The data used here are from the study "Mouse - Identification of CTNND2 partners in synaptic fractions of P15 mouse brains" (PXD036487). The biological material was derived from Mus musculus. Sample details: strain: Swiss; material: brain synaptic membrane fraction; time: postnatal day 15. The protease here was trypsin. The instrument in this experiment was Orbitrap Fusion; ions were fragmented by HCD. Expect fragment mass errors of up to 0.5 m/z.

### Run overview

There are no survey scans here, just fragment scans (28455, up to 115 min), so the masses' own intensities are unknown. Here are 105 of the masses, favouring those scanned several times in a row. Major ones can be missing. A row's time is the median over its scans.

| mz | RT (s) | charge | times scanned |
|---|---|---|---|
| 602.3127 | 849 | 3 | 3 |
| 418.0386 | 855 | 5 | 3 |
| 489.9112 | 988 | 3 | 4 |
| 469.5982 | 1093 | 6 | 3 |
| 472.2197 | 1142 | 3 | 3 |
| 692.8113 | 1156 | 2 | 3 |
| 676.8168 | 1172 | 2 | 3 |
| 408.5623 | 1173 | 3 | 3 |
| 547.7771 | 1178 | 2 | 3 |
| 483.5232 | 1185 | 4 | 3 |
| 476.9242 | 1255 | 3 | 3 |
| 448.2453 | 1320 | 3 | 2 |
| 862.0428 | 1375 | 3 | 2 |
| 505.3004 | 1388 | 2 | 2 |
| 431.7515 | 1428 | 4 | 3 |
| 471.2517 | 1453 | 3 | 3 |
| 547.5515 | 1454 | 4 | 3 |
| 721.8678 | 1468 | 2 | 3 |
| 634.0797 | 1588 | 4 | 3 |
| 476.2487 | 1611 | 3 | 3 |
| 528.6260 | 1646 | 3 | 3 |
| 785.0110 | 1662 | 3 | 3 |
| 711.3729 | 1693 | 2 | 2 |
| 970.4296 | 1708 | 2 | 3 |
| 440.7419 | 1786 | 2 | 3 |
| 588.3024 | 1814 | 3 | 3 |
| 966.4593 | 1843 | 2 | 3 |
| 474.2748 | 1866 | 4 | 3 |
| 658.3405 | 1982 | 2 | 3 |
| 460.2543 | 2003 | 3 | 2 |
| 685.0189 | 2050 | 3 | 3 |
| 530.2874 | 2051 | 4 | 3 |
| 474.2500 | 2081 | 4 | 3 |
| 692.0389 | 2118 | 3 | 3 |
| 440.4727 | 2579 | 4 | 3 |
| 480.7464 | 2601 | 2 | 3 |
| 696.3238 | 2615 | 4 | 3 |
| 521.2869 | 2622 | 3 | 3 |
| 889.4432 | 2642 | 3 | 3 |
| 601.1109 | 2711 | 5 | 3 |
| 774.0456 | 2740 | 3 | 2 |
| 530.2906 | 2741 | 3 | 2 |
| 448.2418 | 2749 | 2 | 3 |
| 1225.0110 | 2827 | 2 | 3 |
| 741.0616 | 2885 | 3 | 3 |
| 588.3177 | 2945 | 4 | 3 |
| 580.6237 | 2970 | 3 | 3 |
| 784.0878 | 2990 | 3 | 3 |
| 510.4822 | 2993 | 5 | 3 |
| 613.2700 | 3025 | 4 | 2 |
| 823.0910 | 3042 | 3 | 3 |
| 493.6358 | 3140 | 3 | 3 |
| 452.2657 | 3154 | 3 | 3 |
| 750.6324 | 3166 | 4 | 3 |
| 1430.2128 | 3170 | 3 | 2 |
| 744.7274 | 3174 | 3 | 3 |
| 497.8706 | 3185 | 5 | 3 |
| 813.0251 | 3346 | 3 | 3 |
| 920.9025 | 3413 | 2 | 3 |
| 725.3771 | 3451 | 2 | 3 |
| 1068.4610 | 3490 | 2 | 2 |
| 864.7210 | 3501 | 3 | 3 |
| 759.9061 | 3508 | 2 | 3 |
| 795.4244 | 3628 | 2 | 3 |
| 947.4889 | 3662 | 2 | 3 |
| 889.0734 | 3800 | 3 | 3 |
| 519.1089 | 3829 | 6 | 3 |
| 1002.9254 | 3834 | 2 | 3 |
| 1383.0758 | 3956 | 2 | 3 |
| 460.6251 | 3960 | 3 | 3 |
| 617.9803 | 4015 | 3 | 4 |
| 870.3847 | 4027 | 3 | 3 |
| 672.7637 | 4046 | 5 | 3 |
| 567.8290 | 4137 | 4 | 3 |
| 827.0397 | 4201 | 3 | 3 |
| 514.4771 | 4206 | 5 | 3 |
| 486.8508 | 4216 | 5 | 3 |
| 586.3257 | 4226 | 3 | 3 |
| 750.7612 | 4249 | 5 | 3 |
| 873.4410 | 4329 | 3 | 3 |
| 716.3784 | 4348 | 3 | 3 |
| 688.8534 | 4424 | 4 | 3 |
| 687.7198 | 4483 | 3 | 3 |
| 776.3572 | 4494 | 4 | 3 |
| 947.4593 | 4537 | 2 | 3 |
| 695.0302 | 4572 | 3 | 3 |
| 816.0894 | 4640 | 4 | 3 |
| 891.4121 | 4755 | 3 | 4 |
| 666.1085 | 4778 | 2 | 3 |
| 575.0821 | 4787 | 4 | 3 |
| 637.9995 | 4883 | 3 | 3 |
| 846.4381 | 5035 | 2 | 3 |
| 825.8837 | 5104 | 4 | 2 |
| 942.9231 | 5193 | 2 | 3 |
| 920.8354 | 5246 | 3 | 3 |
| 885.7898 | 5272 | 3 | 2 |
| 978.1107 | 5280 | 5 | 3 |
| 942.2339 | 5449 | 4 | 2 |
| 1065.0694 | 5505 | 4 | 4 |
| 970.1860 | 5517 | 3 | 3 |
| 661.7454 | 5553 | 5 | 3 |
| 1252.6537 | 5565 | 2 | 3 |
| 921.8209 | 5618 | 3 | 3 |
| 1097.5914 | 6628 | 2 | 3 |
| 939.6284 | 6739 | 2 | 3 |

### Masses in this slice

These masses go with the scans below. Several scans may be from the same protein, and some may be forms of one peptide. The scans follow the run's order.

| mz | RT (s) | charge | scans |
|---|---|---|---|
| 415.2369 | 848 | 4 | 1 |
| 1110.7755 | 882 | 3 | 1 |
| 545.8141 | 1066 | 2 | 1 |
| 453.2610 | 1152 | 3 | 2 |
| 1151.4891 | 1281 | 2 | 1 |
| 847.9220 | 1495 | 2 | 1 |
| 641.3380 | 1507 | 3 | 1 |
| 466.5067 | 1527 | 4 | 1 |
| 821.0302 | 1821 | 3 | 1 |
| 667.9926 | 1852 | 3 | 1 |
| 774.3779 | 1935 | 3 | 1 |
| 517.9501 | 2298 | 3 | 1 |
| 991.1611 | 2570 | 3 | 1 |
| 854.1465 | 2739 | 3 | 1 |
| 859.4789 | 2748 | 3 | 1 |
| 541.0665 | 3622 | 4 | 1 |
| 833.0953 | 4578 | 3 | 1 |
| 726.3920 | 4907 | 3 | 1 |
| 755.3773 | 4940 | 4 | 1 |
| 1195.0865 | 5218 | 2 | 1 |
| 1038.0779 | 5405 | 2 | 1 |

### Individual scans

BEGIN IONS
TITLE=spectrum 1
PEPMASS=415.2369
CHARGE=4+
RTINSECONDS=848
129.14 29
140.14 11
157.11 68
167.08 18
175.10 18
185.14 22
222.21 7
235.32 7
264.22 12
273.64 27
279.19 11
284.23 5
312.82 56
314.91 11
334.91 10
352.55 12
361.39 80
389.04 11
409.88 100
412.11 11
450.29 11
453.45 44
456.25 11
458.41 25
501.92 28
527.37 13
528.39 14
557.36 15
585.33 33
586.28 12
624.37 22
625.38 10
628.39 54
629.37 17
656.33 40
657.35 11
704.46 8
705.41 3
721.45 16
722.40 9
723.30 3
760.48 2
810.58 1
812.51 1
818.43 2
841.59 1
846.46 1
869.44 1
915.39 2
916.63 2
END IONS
Possible identities:
#1 GSRAVGGAPSPPPPVRR, 99%
Fragment assignments:
157.11,y1-H2O
175.10,y1
264.22,y4²⁺
284.23,b3-NH3
312.82,y5²⁺
334.91,y9³⁺
361.39,y6²⁺
409.88,y7²⁺
453.45,y8²⁺
501.92,y9²⁺
527.37,y4
528.39,b6 or y10-H2O²⁺
585.33,b7
586.28,b7 M+1
624.37,y5
625.38,y5 M+1
656.33,b8
657.35,b8 M+1
704.46,y6-NH3
705.41,y6-NH3 M+1
721.45,y6
722.40,y6 M+1

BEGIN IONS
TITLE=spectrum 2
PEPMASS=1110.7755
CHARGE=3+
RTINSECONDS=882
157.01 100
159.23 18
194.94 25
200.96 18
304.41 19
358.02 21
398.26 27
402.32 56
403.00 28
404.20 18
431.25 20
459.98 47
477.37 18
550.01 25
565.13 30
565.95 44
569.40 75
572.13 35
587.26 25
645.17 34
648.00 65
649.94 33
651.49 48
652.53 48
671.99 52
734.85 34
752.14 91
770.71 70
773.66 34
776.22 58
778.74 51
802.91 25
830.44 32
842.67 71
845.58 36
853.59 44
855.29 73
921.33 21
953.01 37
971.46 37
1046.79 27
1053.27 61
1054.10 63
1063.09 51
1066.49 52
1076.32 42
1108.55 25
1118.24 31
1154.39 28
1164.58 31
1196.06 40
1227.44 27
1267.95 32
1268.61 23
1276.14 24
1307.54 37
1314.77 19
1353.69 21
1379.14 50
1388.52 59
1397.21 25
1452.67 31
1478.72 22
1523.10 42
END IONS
Possible identities: unassigned

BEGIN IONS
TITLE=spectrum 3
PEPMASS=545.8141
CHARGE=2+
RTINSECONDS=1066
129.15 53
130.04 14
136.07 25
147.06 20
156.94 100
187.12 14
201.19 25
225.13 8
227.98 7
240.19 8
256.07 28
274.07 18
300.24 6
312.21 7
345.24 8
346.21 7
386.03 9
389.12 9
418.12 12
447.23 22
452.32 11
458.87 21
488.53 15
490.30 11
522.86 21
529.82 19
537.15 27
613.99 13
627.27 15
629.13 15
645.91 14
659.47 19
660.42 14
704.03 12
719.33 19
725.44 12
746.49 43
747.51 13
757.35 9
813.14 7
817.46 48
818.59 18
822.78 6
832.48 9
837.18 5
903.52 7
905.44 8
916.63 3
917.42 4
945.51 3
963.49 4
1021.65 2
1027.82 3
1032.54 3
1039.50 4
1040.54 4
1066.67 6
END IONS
Possible identities:
#1 SSVASLVGRSK, 95%
Fragment assignments:
129.15,y1-H2O
147.06,y1 or a2
156.94,b2-H2O
256.07,b3-H2O
274.07,b3
345.24,b4
447.23,y4
458.87,y9²⁺
659.47,y6
746.49,y7
747.51,y7 M+1
817.46,y8
818.59,y8 M+1

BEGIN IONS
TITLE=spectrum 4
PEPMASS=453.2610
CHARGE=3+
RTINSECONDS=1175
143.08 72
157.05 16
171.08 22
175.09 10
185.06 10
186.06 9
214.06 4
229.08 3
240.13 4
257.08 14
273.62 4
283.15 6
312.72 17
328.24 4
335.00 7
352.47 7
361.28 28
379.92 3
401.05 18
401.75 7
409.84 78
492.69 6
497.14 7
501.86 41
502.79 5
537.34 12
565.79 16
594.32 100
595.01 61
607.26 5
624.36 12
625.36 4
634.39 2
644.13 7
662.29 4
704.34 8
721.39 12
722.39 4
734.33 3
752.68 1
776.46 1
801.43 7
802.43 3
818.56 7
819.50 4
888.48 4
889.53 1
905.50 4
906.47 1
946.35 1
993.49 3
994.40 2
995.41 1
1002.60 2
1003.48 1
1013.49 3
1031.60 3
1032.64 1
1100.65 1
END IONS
Against scan 1, this peptide measures about 300.16 Da lighter. The peaks in common include scan 1's y1, y5, y5²⁺, y6, y6²⁺, y7²⁺ and y9²⁺.
Possible identities:
#1 AVGGAPSPPPPVRR, 99%
Fragment assignments:
143.08,a2
157.05,y1-H2O
171.08,b2
175.09,y1
257.08,a4
312.72,y5²⁺
361.28,y6²⁺
409.84,y7²⁺
501.86,y9²⁺
537.34,y10²⁺
565.79,y11²⁺
594.32,y12²⁺
607.26,y5-NH3
624.36,y5
625.36,y5 M+1
644.13,y13²⁺
704.34,y6-NH3
721.39,y6
722.39,y6 M+1
734.33,b9
801.43,y7-NH3
802.43,y7-NH3 M+1
818.56,y7
819.50,y7 M+1
888.48,y8-NH3
889.53,y8-NH3 M+1
905.50,y8
906.47,y8 M+1
1002.60,y9

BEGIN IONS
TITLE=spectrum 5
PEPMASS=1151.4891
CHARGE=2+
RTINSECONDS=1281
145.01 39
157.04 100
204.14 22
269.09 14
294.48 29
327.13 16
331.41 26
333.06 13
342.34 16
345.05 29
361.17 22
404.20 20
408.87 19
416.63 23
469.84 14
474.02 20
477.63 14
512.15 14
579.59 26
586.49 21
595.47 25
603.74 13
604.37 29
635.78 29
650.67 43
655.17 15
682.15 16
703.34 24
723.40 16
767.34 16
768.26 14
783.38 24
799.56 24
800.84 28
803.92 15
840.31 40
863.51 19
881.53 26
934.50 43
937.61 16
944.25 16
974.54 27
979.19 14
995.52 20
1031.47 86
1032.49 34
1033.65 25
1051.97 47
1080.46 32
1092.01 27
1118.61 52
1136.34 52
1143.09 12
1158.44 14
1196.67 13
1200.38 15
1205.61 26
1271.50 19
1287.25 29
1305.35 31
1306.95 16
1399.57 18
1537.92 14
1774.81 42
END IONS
Possible identities:
#1 SQEYDSGNDTSSPPSTQTSSAR, 90%
Fragment assignments:
157.04,y1-H2O
327.13,b3-H2O
333.06,y3
345.05,b3
767.34,b7
840.31,y17²⁺
863.51,b8-H2O
881.53,b8
934.50,y9
1031.47,y10
1032.49,y10 M+1
1080.46,b10-NH3
1118.61,y11
1205.61,y12
1271.50,b12

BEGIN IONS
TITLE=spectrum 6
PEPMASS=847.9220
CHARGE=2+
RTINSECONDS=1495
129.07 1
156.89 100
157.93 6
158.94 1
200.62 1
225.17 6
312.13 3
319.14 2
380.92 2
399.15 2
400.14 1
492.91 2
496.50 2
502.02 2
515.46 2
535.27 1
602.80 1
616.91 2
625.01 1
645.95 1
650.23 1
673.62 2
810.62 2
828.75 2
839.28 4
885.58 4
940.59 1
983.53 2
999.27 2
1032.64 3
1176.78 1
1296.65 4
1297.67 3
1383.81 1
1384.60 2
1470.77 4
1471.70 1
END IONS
Possible identities:
#1 SHSSPSLNPDASPVTAK, 99%
Fragment assignments:
156.89,b3²⁺
225.17,b2
312.13,b3
399.15,b4
515.46,y5
885.58,y9
1296.65,y13
1297.67,y13 M+1
1470.77,y15
1471.70,y15 M+1

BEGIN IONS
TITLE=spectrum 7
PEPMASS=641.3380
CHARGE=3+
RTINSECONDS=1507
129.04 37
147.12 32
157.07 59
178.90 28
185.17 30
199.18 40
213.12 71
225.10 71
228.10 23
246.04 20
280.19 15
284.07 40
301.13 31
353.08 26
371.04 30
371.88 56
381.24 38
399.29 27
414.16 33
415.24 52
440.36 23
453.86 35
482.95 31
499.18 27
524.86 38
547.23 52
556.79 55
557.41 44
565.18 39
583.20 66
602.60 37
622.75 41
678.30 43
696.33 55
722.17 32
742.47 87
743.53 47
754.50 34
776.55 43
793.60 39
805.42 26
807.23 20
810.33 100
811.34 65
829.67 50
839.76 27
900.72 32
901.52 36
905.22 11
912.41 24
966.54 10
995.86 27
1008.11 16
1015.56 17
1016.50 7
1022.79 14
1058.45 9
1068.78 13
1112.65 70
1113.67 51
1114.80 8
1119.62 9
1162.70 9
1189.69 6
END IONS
Relative to scan 6, the neutral mass is about 227.16 Da heavier. The peaks in common include scan 6's b2 and b4. Moved by the same mass: scan 6's y5 to 742.47 (y7 here), y9 to 1112.65 (y11 here).
Possible identities:
#1 SHSSPSLNPDASPVTAKVK, 99%
Fragment assignments:
147.12,y1
225.10,b2
228.10,y2-H2O
246.04,y2
284.07,a3
301.13,y9³⁺
371.88,y11³⁺ or y7²⁺
399.29,b4
415.24,y8²⁺
547.23,b11²⁺
556.79,y11²⁺
583.20,b6
678.30,b7-H2O
696.33,b7
742.47,y7
743.53,y7 M+1
810.33,b8
811.34,b8 M+1
1015.56,y10
1016.50,y10 M+1
1112.65,y11
1113.67,y11 M+1

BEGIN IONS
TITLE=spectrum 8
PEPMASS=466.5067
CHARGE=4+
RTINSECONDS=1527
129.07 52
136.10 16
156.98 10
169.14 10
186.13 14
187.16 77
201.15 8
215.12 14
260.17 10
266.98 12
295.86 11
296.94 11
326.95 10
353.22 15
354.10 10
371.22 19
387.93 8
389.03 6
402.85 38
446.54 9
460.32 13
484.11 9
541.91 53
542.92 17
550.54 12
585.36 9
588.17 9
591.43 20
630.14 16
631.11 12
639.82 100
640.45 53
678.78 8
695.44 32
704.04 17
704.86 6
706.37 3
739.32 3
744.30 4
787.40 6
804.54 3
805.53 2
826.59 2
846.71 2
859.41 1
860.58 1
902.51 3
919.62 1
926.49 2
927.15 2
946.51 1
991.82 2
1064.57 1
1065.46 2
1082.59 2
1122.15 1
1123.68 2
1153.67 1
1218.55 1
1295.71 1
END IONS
Possible identities:
#1 TLGGKQPVYDTTIRTGR, 99%
Fragment assignments:
136.10,imm(Y)
156.98,y1-H2O
187.16,a2
215.12,b2
402.85,y7²⁺
460.32,y8²⁺
541.91,y9²⁺
550.54,y15³⁺
585.36,b6
588.17,y16³⁺
591.43,y10²⁺
639.82,y11²⁺
678.78,b13-H2O²⁺
704.04,y12²⁺
804.54,y7
902.51,y8-NH3
919.62,y8
926.49,b9-H2O
1065.46,y9-NH3
1082.59,y9

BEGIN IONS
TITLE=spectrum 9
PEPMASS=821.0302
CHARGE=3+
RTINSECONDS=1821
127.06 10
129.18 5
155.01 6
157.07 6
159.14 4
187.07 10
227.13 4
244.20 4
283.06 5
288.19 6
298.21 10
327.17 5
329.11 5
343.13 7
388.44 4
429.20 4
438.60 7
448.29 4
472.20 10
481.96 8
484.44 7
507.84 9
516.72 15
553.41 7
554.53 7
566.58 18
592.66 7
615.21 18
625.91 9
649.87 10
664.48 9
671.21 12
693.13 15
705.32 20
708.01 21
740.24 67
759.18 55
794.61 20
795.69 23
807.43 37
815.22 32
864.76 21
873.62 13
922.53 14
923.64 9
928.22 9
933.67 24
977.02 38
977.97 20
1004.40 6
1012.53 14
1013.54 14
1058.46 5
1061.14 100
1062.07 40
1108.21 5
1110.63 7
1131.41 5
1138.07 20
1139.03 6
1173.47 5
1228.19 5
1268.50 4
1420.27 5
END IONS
Possible identities:
#1 ADGPPASHDGGDRSAAEARQDAYF, 99%
Fragment assignments:
159.14,a2
187.07,b2
244.20,b3
329.11,y2
481.96,b11²⁺
615.21,y11²⁺
649.87,b20³⁺
693.13,y12²⁺
705.32,a8
708.01,y20³⁺
740.24,y21³⁺
759.18,y22³⁺
807.43,y15²⁺
815.22,precursor-H2O³⁺
864.76,y16²⁺
933.67,y17²⁺
977.02,y18²⁺
1012.53,y19²⁺
1061.14,y20²⁺
1138.07,y22²⁺

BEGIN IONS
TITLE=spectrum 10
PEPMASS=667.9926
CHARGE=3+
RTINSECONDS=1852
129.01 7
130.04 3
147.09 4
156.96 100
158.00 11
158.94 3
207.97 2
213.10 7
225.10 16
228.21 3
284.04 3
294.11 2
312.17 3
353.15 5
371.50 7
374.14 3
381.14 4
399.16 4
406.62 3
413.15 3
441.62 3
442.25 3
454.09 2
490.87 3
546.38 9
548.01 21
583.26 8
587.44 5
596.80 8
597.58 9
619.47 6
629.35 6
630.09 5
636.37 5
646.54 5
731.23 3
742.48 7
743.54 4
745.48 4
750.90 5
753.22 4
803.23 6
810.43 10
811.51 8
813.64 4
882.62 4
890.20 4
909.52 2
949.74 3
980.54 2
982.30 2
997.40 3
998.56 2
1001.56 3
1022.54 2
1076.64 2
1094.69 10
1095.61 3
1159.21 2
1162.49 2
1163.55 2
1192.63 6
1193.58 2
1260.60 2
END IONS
Relative to scan 7, this peptide measures about 79.96 Da heavier. Shared peaks include scan 7's b2, b4, b6, b8, y1 and y7. Moved by the same mass, divided by the ion's charge: that scan's y11 to 1192.63, y11²⁺ to 596.80.
Possible identities:
#1 SHSSPSLNPDAS[+79.9663]PVTAKVK, 99%
Fragment assignments:
147.09,y1
156.96,b3²⁺
225.10,b2
228.21,y2-H2O
294.11,b3-H2O
312.17,b3
381.14,b4-H2O
399.16,b4
490.87,y9²⁺
546.38,y5
583.26,b6
596.80,y11²⁺
742.48,y7
743.54,y7 M+1
810.43,b8
882.62,y9-H3PO4
909.52,y8
980.54,y9
1022.54,b10
1094.69,y11-H3PO4
1162.49,b12-H3PO4
1192.63,y11
1193.58,y11 M+1
1260.60,b12

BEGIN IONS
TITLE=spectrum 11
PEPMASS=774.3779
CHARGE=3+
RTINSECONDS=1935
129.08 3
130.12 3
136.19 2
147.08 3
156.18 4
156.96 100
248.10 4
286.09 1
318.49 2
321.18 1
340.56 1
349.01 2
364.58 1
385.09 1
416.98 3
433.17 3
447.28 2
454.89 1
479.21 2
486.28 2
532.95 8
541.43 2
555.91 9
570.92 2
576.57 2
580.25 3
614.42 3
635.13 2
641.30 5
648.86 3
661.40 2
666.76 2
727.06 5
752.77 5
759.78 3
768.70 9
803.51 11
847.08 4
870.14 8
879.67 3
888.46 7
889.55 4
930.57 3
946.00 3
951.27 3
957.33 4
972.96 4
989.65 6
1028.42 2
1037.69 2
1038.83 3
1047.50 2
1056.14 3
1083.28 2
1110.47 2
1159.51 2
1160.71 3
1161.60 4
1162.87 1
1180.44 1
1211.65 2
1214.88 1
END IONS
Possible identities:
#1 RYTMSRSLDGEVGTGQYATTK, 99%
Fragment assignments:
130.12,y1-NH3
136.19,imm(Y)
147.08,y1
248.10,y2
349.01,y3
555.91,b9²⁺ or y16-H2O³⁺
648.86,b11²⁺
727.06,b13²⁺
870.14,b16²⁺
1037.69,b19²⁺
1211.65,y12

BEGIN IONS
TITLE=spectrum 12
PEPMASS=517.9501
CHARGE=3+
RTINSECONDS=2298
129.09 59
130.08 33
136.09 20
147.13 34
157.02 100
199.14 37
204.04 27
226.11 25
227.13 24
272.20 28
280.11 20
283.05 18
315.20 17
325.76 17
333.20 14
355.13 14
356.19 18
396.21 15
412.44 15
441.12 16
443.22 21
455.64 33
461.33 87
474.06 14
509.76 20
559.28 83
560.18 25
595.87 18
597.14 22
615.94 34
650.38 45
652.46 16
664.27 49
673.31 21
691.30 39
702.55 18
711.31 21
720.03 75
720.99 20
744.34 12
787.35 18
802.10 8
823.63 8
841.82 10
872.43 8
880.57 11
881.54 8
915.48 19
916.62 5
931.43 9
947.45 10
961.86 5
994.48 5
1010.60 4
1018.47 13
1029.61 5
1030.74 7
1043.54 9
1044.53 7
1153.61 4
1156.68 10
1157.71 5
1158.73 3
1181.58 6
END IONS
Possible identities:
#1 IGPQLKELNPEEGK, 99%
Fragment assignments:
129.09,y1-H2O
147.13,y1
204.04,y2
280.11,y5²⁺
315.20,y3-H2O
333.20,y3
396.21,b4
461.33,y12³⁺
559.28,y5
560.18,y5 M+1
673.31,y6
691.30,y12²⁺
720.03,y13²⁺
915.48,y8
916.62,y8 M+1
1043.54,y9
1044.53,y9 M+1
1156.68,y10
1157.71,y10 M+1

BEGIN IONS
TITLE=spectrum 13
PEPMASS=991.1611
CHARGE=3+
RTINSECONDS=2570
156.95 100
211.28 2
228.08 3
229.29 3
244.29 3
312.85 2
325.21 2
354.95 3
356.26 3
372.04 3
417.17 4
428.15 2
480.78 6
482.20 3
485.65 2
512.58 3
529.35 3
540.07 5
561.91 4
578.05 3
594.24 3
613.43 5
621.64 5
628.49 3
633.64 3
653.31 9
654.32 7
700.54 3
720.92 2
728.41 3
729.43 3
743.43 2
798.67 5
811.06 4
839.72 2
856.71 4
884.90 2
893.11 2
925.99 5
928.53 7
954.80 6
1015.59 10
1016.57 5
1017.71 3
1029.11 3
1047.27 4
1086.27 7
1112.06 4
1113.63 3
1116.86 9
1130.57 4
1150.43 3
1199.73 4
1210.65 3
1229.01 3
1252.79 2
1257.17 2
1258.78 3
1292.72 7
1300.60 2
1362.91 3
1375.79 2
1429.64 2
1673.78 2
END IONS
Possible identities:
#1 SQPELSTGKSALN[+0.9840]SESASELELVAPAQAR, 45%
#2 anything else, 55%
Fragment assignments:
156.95,b3²⁺
229.29,y2-NH3
356.26,y3-H2O
613.43,y6
743.43,b7
928.53,b9
1015.59,b10
1016.57,b10 M+1
1130.57,b22²⁺
1199.73,b12

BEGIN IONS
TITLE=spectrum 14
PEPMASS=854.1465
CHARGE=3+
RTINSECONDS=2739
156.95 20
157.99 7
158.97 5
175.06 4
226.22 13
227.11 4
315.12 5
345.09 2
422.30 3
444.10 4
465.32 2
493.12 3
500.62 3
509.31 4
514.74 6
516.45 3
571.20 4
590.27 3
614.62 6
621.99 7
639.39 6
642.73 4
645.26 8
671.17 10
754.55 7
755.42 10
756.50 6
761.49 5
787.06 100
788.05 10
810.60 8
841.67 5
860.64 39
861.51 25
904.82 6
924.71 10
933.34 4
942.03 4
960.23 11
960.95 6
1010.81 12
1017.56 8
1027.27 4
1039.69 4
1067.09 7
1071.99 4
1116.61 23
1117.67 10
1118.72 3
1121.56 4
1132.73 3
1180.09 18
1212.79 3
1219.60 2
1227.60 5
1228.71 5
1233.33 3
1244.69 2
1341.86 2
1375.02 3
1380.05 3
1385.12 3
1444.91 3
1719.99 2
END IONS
Possible identities:
#1 MAPGALTAKPPLAPKPGTTVASGVTAR, 90%
Fragment assignments:
156.95,y1-H2O
590.27,y6
671.17,y14²⁺
755.42,y16-NH3²⁺
787.06,y25³⁺
860.64,y18²⁺
924.71,y19²⁺
960.23,y20²⁺
1010.81,y21²⁺
1017.56,b11-H2O
1067.09,y22²⁺
1116.61,y12
1117.67,y12 M+1
1180.09,y25²⁺
1219.60,b13
1244.69,y13
1341.86,y14
1444.91,b15
1719.99,y18

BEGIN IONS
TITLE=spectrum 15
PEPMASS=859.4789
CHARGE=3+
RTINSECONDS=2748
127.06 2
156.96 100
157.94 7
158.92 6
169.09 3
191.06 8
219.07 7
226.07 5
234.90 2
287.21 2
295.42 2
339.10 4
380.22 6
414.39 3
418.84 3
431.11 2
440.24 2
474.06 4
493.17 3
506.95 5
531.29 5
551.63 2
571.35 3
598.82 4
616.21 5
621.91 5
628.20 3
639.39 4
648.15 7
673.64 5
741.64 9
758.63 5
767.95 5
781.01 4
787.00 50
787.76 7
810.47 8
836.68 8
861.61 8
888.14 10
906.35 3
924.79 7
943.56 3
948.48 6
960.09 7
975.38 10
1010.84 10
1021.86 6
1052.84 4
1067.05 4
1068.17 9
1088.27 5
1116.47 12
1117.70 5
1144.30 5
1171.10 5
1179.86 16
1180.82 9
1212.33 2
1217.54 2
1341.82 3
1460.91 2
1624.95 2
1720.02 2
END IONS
Against scan 14, this peptide measures about 16.00 Da heavier. The peaks in common include that scan's y14, y18, y19²⁺, y20²⁺, y21²⁺, y22²⁺, y25²⁺ and y25³⁺. Shifted by that mass: that scan's b15 to 1460.91.
Possible identities:
#1 M[+15.9949]APGALTAKPPLAPKPGTTVASGVTAR, 90%
Fragment assignments:
156.96,y1-H2O
191.06,a2
219.07,b2
787.00,y25³⁺
861.61,y9
924.79,y19²⁺
960.09,y20²⁺
1010.84,y21²⁺
1067.05,y22²⁺
1116.47,y12
1179.86,y25²⁺
1341.82,y14
1460.91,b15
1720.02,y18

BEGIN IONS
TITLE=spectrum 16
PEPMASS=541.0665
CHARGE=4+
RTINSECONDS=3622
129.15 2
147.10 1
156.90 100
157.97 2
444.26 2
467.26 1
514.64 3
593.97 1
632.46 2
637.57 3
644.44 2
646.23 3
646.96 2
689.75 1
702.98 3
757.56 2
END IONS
Possible identities:
#1 RRQQPPLGPSSSLLSLPSLK, 90%
Fragment assignments:
156.90,b2²⁺
444.26,y4
637.57,b12-H2O²⁺
644.44,y6
646.23,b12²⁺
702.98,b13²⁺

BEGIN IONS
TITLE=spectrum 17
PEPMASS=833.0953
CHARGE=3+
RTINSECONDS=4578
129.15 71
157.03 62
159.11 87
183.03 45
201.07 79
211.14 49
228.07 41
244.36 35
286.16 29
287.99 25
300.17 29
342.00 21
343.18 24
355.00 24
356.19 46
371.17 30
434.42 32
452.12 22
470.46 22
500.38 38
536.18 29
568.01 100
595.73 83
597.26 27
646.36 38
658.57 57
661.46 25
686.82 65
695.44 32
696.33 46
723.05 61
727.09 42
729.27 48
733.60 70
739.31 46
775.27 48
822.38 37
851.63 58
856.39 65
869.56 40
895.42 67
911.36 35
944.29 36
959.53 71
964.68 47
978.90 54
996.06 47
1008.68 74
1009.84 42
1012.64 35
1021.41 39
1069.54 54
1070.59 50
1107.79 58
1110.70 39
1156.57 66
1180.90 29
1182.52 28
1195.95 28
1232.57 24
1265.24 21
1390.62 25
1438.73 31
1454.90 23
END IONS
Possible identities:
#1 QDVFRSLQDTAEVLSLENHPAK, 85%
#2 anything else, 15%
Fragment assignments:
129.15,y1-H2O
244.36,b2
343.18,b3
434.42,y4-H2O
452.12,y4
470.46,y13³⁺
646.36,b5
695.44,y6
733.60,b6
895.42,y8
1008.68,y9
1009.84,y9 M+1
1107.79,y10
1390.62,b12

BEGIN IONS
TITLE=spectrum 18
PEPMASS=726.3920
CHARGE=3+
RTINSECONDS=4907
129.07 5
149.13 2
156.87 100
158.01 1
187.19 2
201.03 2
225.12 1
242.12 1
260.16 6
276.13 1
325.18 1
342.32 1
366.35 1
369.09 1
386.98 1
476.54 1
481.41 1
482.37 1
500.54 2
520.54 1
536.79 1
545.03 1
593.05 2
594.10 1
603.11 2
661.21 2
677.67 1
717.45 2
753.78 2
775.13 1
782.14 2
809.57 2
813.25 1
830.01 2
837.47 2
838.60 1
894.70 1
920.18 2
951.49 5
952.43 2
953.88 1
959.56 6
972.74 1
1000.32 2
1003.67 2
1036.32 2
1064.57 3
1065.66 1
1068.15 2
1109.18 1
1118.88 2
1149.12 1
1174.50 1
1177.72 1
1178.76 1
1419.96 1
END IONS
Possible identities:
#1 MQLQQELELLNAYQSKIK, 90%
Fragment assignments:
129.07,y1-H2O
830.01,y14-H2O²⁺
951.49,y8
952.43,y8 M+1
1000.32,b8
1064.57,y9
1065.66,y9 M+1

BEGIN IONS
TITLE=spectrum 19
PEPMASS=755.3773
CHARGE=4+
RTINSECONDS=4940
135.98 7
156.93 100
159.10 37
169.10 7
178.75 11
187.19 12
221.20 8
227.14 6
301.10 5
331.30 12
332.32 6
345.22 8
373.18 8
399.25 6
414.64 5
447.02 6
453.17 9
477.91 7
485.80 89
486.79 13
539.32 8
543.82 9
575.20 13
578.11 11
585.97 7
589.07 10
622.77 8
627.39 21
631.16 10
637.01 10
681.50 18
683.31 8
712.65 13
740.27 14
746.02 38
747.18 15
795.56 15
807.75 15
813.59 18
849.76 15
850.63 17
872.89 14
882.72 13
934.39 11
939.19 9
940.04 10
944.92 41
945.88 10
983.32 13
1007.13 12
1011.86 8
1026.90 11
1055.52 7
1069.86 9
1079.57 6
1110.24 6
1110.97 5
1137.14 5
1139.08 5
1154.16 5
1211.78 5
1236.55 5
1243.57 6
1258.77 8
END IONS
Possible identities: no confident match

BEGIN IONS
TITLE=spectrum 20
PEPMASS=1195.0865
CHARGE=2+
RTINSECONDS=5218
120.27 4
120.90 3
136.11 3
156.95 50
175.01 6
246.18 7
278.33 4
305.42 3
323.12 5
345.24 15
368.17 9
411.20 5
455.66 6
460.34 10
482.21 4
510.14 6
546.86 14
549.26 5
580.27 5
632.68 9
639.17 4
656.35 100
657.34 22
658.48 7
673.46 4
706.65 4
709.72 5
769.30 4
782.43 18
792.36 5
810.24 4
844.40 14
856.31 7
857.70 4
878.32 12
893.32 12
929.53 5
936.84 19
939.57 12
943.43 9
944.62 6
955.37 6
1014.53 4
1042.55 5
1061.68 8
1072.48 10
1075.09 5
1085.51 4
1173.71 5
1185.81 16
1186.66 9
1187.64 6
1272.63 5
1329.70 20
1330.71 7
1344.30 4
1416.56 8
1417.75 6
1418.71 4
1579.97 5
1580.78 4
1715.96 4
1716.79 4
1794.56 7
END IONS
Possible identities:
#1 YGFLGGSQYSGSLESSIPVDVAR, 99%
Fragment assignments:
120.27,imm(F)
156.95,y1-H2O
175.01,y1
246.18,y2
345.24,y3
368.17,b3
460.34,y4
510.14,a5
656.35,y6
657.34,y6 M+1
769.30,y7
782.43,a8
792.36,b8-H2O
810.24,b8
856.31,y8
943.43,y9
944.62,y9 M+1
955.37,b9-H2O
1042.55,b10-H2O
1072.48,y10
1185.81,y11
1186.66,y11 M+1
1272.63,y12
1329.70,y13
1330.71,y13 M+1
1416.56,y14
1417.75,y14 M+1
1579.97,y15
1580.78,y15 M+1
1715.96,b17-H2O

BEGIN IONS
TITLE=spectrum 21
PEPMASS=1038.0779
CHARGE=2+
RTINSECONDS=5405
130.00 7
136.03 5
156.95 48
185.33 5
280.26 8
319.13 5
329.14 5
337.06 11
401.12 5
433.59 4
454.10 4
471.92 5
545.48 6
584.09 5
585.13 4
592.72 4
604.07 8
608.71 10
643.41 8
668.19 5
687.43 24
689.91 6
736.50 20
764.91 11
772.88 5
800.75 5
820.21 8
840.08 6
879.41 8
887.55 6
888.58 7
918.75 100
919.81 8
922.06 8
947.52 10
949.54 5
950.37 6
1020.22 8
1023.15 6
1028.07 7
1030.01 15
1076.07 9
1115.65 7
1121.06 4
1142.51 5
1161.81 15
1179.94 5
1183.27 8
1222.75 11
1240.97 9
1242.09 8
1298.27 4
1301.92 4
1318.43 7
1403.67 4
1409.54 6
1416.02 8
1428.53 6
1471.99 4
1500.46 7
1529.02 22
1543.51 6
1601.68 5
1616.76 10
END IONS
Possible identities:
#1 [-17.0265]-QQPPLGPSSSLLSLPSLKSR, 90%
Fragment assignments:
156.95,y1-H2O
319.13,b3-H2O
337.06,b3
687.43,y6
736.50,y14²⁺
764.91,y15²⁺
887.55,y8
918.75,y18²⁺
1030.01,precursor-NH3²⁺
1471.99,y14
1529.02,y15

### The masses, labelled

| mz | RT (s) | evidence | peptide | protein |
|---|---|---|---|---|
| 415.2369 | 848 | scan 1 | GSRAVGGAPSPPPPVRR | Tbc1d10b |
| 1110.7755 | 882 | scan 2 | unknown | - |
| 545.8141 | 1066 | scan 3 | SSVASLVGRSK | Macf1 |
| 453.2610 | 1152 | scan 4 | AVGGAPSPPPPVRR | Tbc1d10b |
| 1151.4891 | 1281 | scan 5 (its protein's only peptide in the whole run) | SQEYDSGNDTSSPPSTQTSSAR | Srrm4 (rests on one peptide) |
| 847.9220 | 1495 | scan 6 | SHSSPSLNPDASPVTAK | Psd3 |
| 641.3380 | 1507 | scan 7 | SHSSPSLNPDASPVTAKVK | Psd3 |
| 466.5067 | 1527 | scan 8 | TLGGKQPVYDTTIRTGR | Macf1 |
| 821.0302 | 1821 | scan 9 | ADGPPASHDGGDRSAAEARQDAYF | Tbc1d10b |
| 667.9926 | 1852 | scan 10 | SHSSPSLNPDAS[+79.9663]PVTAKVK | Psd3 |
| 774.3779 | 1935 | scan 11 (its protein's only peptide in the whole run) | RYTMSRSLDGEVGTGQYATTK | Epb41l3 (or a close relative) (rests on one peptide) |
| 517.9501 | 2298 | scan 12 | IGPQLKELNPEEGK | Macf1 |
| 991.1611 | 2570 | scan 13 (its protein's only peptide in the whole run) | SQPELSTGKSALN[+0.9840]SESASELELVAPAQAR (only a guess) | Pex5l, if the peptide is right (rests on one peptide) |
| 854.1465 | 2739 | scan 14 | MAPGALTAKPPLAPKPGTTVASGVTAR | Tbc1d10b |
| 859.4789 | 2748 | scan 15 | M[+15.9949]APGALTAKPPLAPKPGTTVASGVTAR | Tbc1d10b |
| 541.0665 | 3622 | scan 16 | RRQQPPLGPSSSLLSLPSLK | Tbc1d10b |
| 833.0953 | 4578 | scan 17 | QDVFRSLQDTAEVLSLENHPAK | Macf1 |
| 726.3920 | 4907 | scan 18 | MQLQQELELLNAYQSKIK | Taok1 |
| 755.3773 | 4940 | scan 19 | unknown | - |
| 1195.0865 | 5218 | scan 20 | YGFLGGSQYSGSLESSIPVDVAR | Tbc1d10b |
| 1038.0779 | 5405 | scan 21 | [-17.0265]-QQPPLGPSSSLLSLPSLKSR | Tbc1d10b |

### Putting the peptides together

- Scans 1, 4, 9, 14, 15, 16, 20 and 21: 7 peptides of TBC1 domain family member 10B (Tbc1d10b, Q8BHL3). These scans cover residues 144-170, 293-315, 633-671 and 775-798 of its 798 residues.
- Scans 3, 8, 12 and 17: 4 peptides of Microtubule-actin cross-linking factor 1, isoforms 1/2/3/4 (Macf1, Q9QXZ0). These scans cover residues 733-754, 843-853, 5802-5815 and 6556-6572 of its 7354 residues.
- Scans 6, 7 and 10: 2 peptides of PH and SEC7 domain-containing protein 3 (Psd3, Q2PFD7). These scans cover residues 998-1016 of its 1037 residues.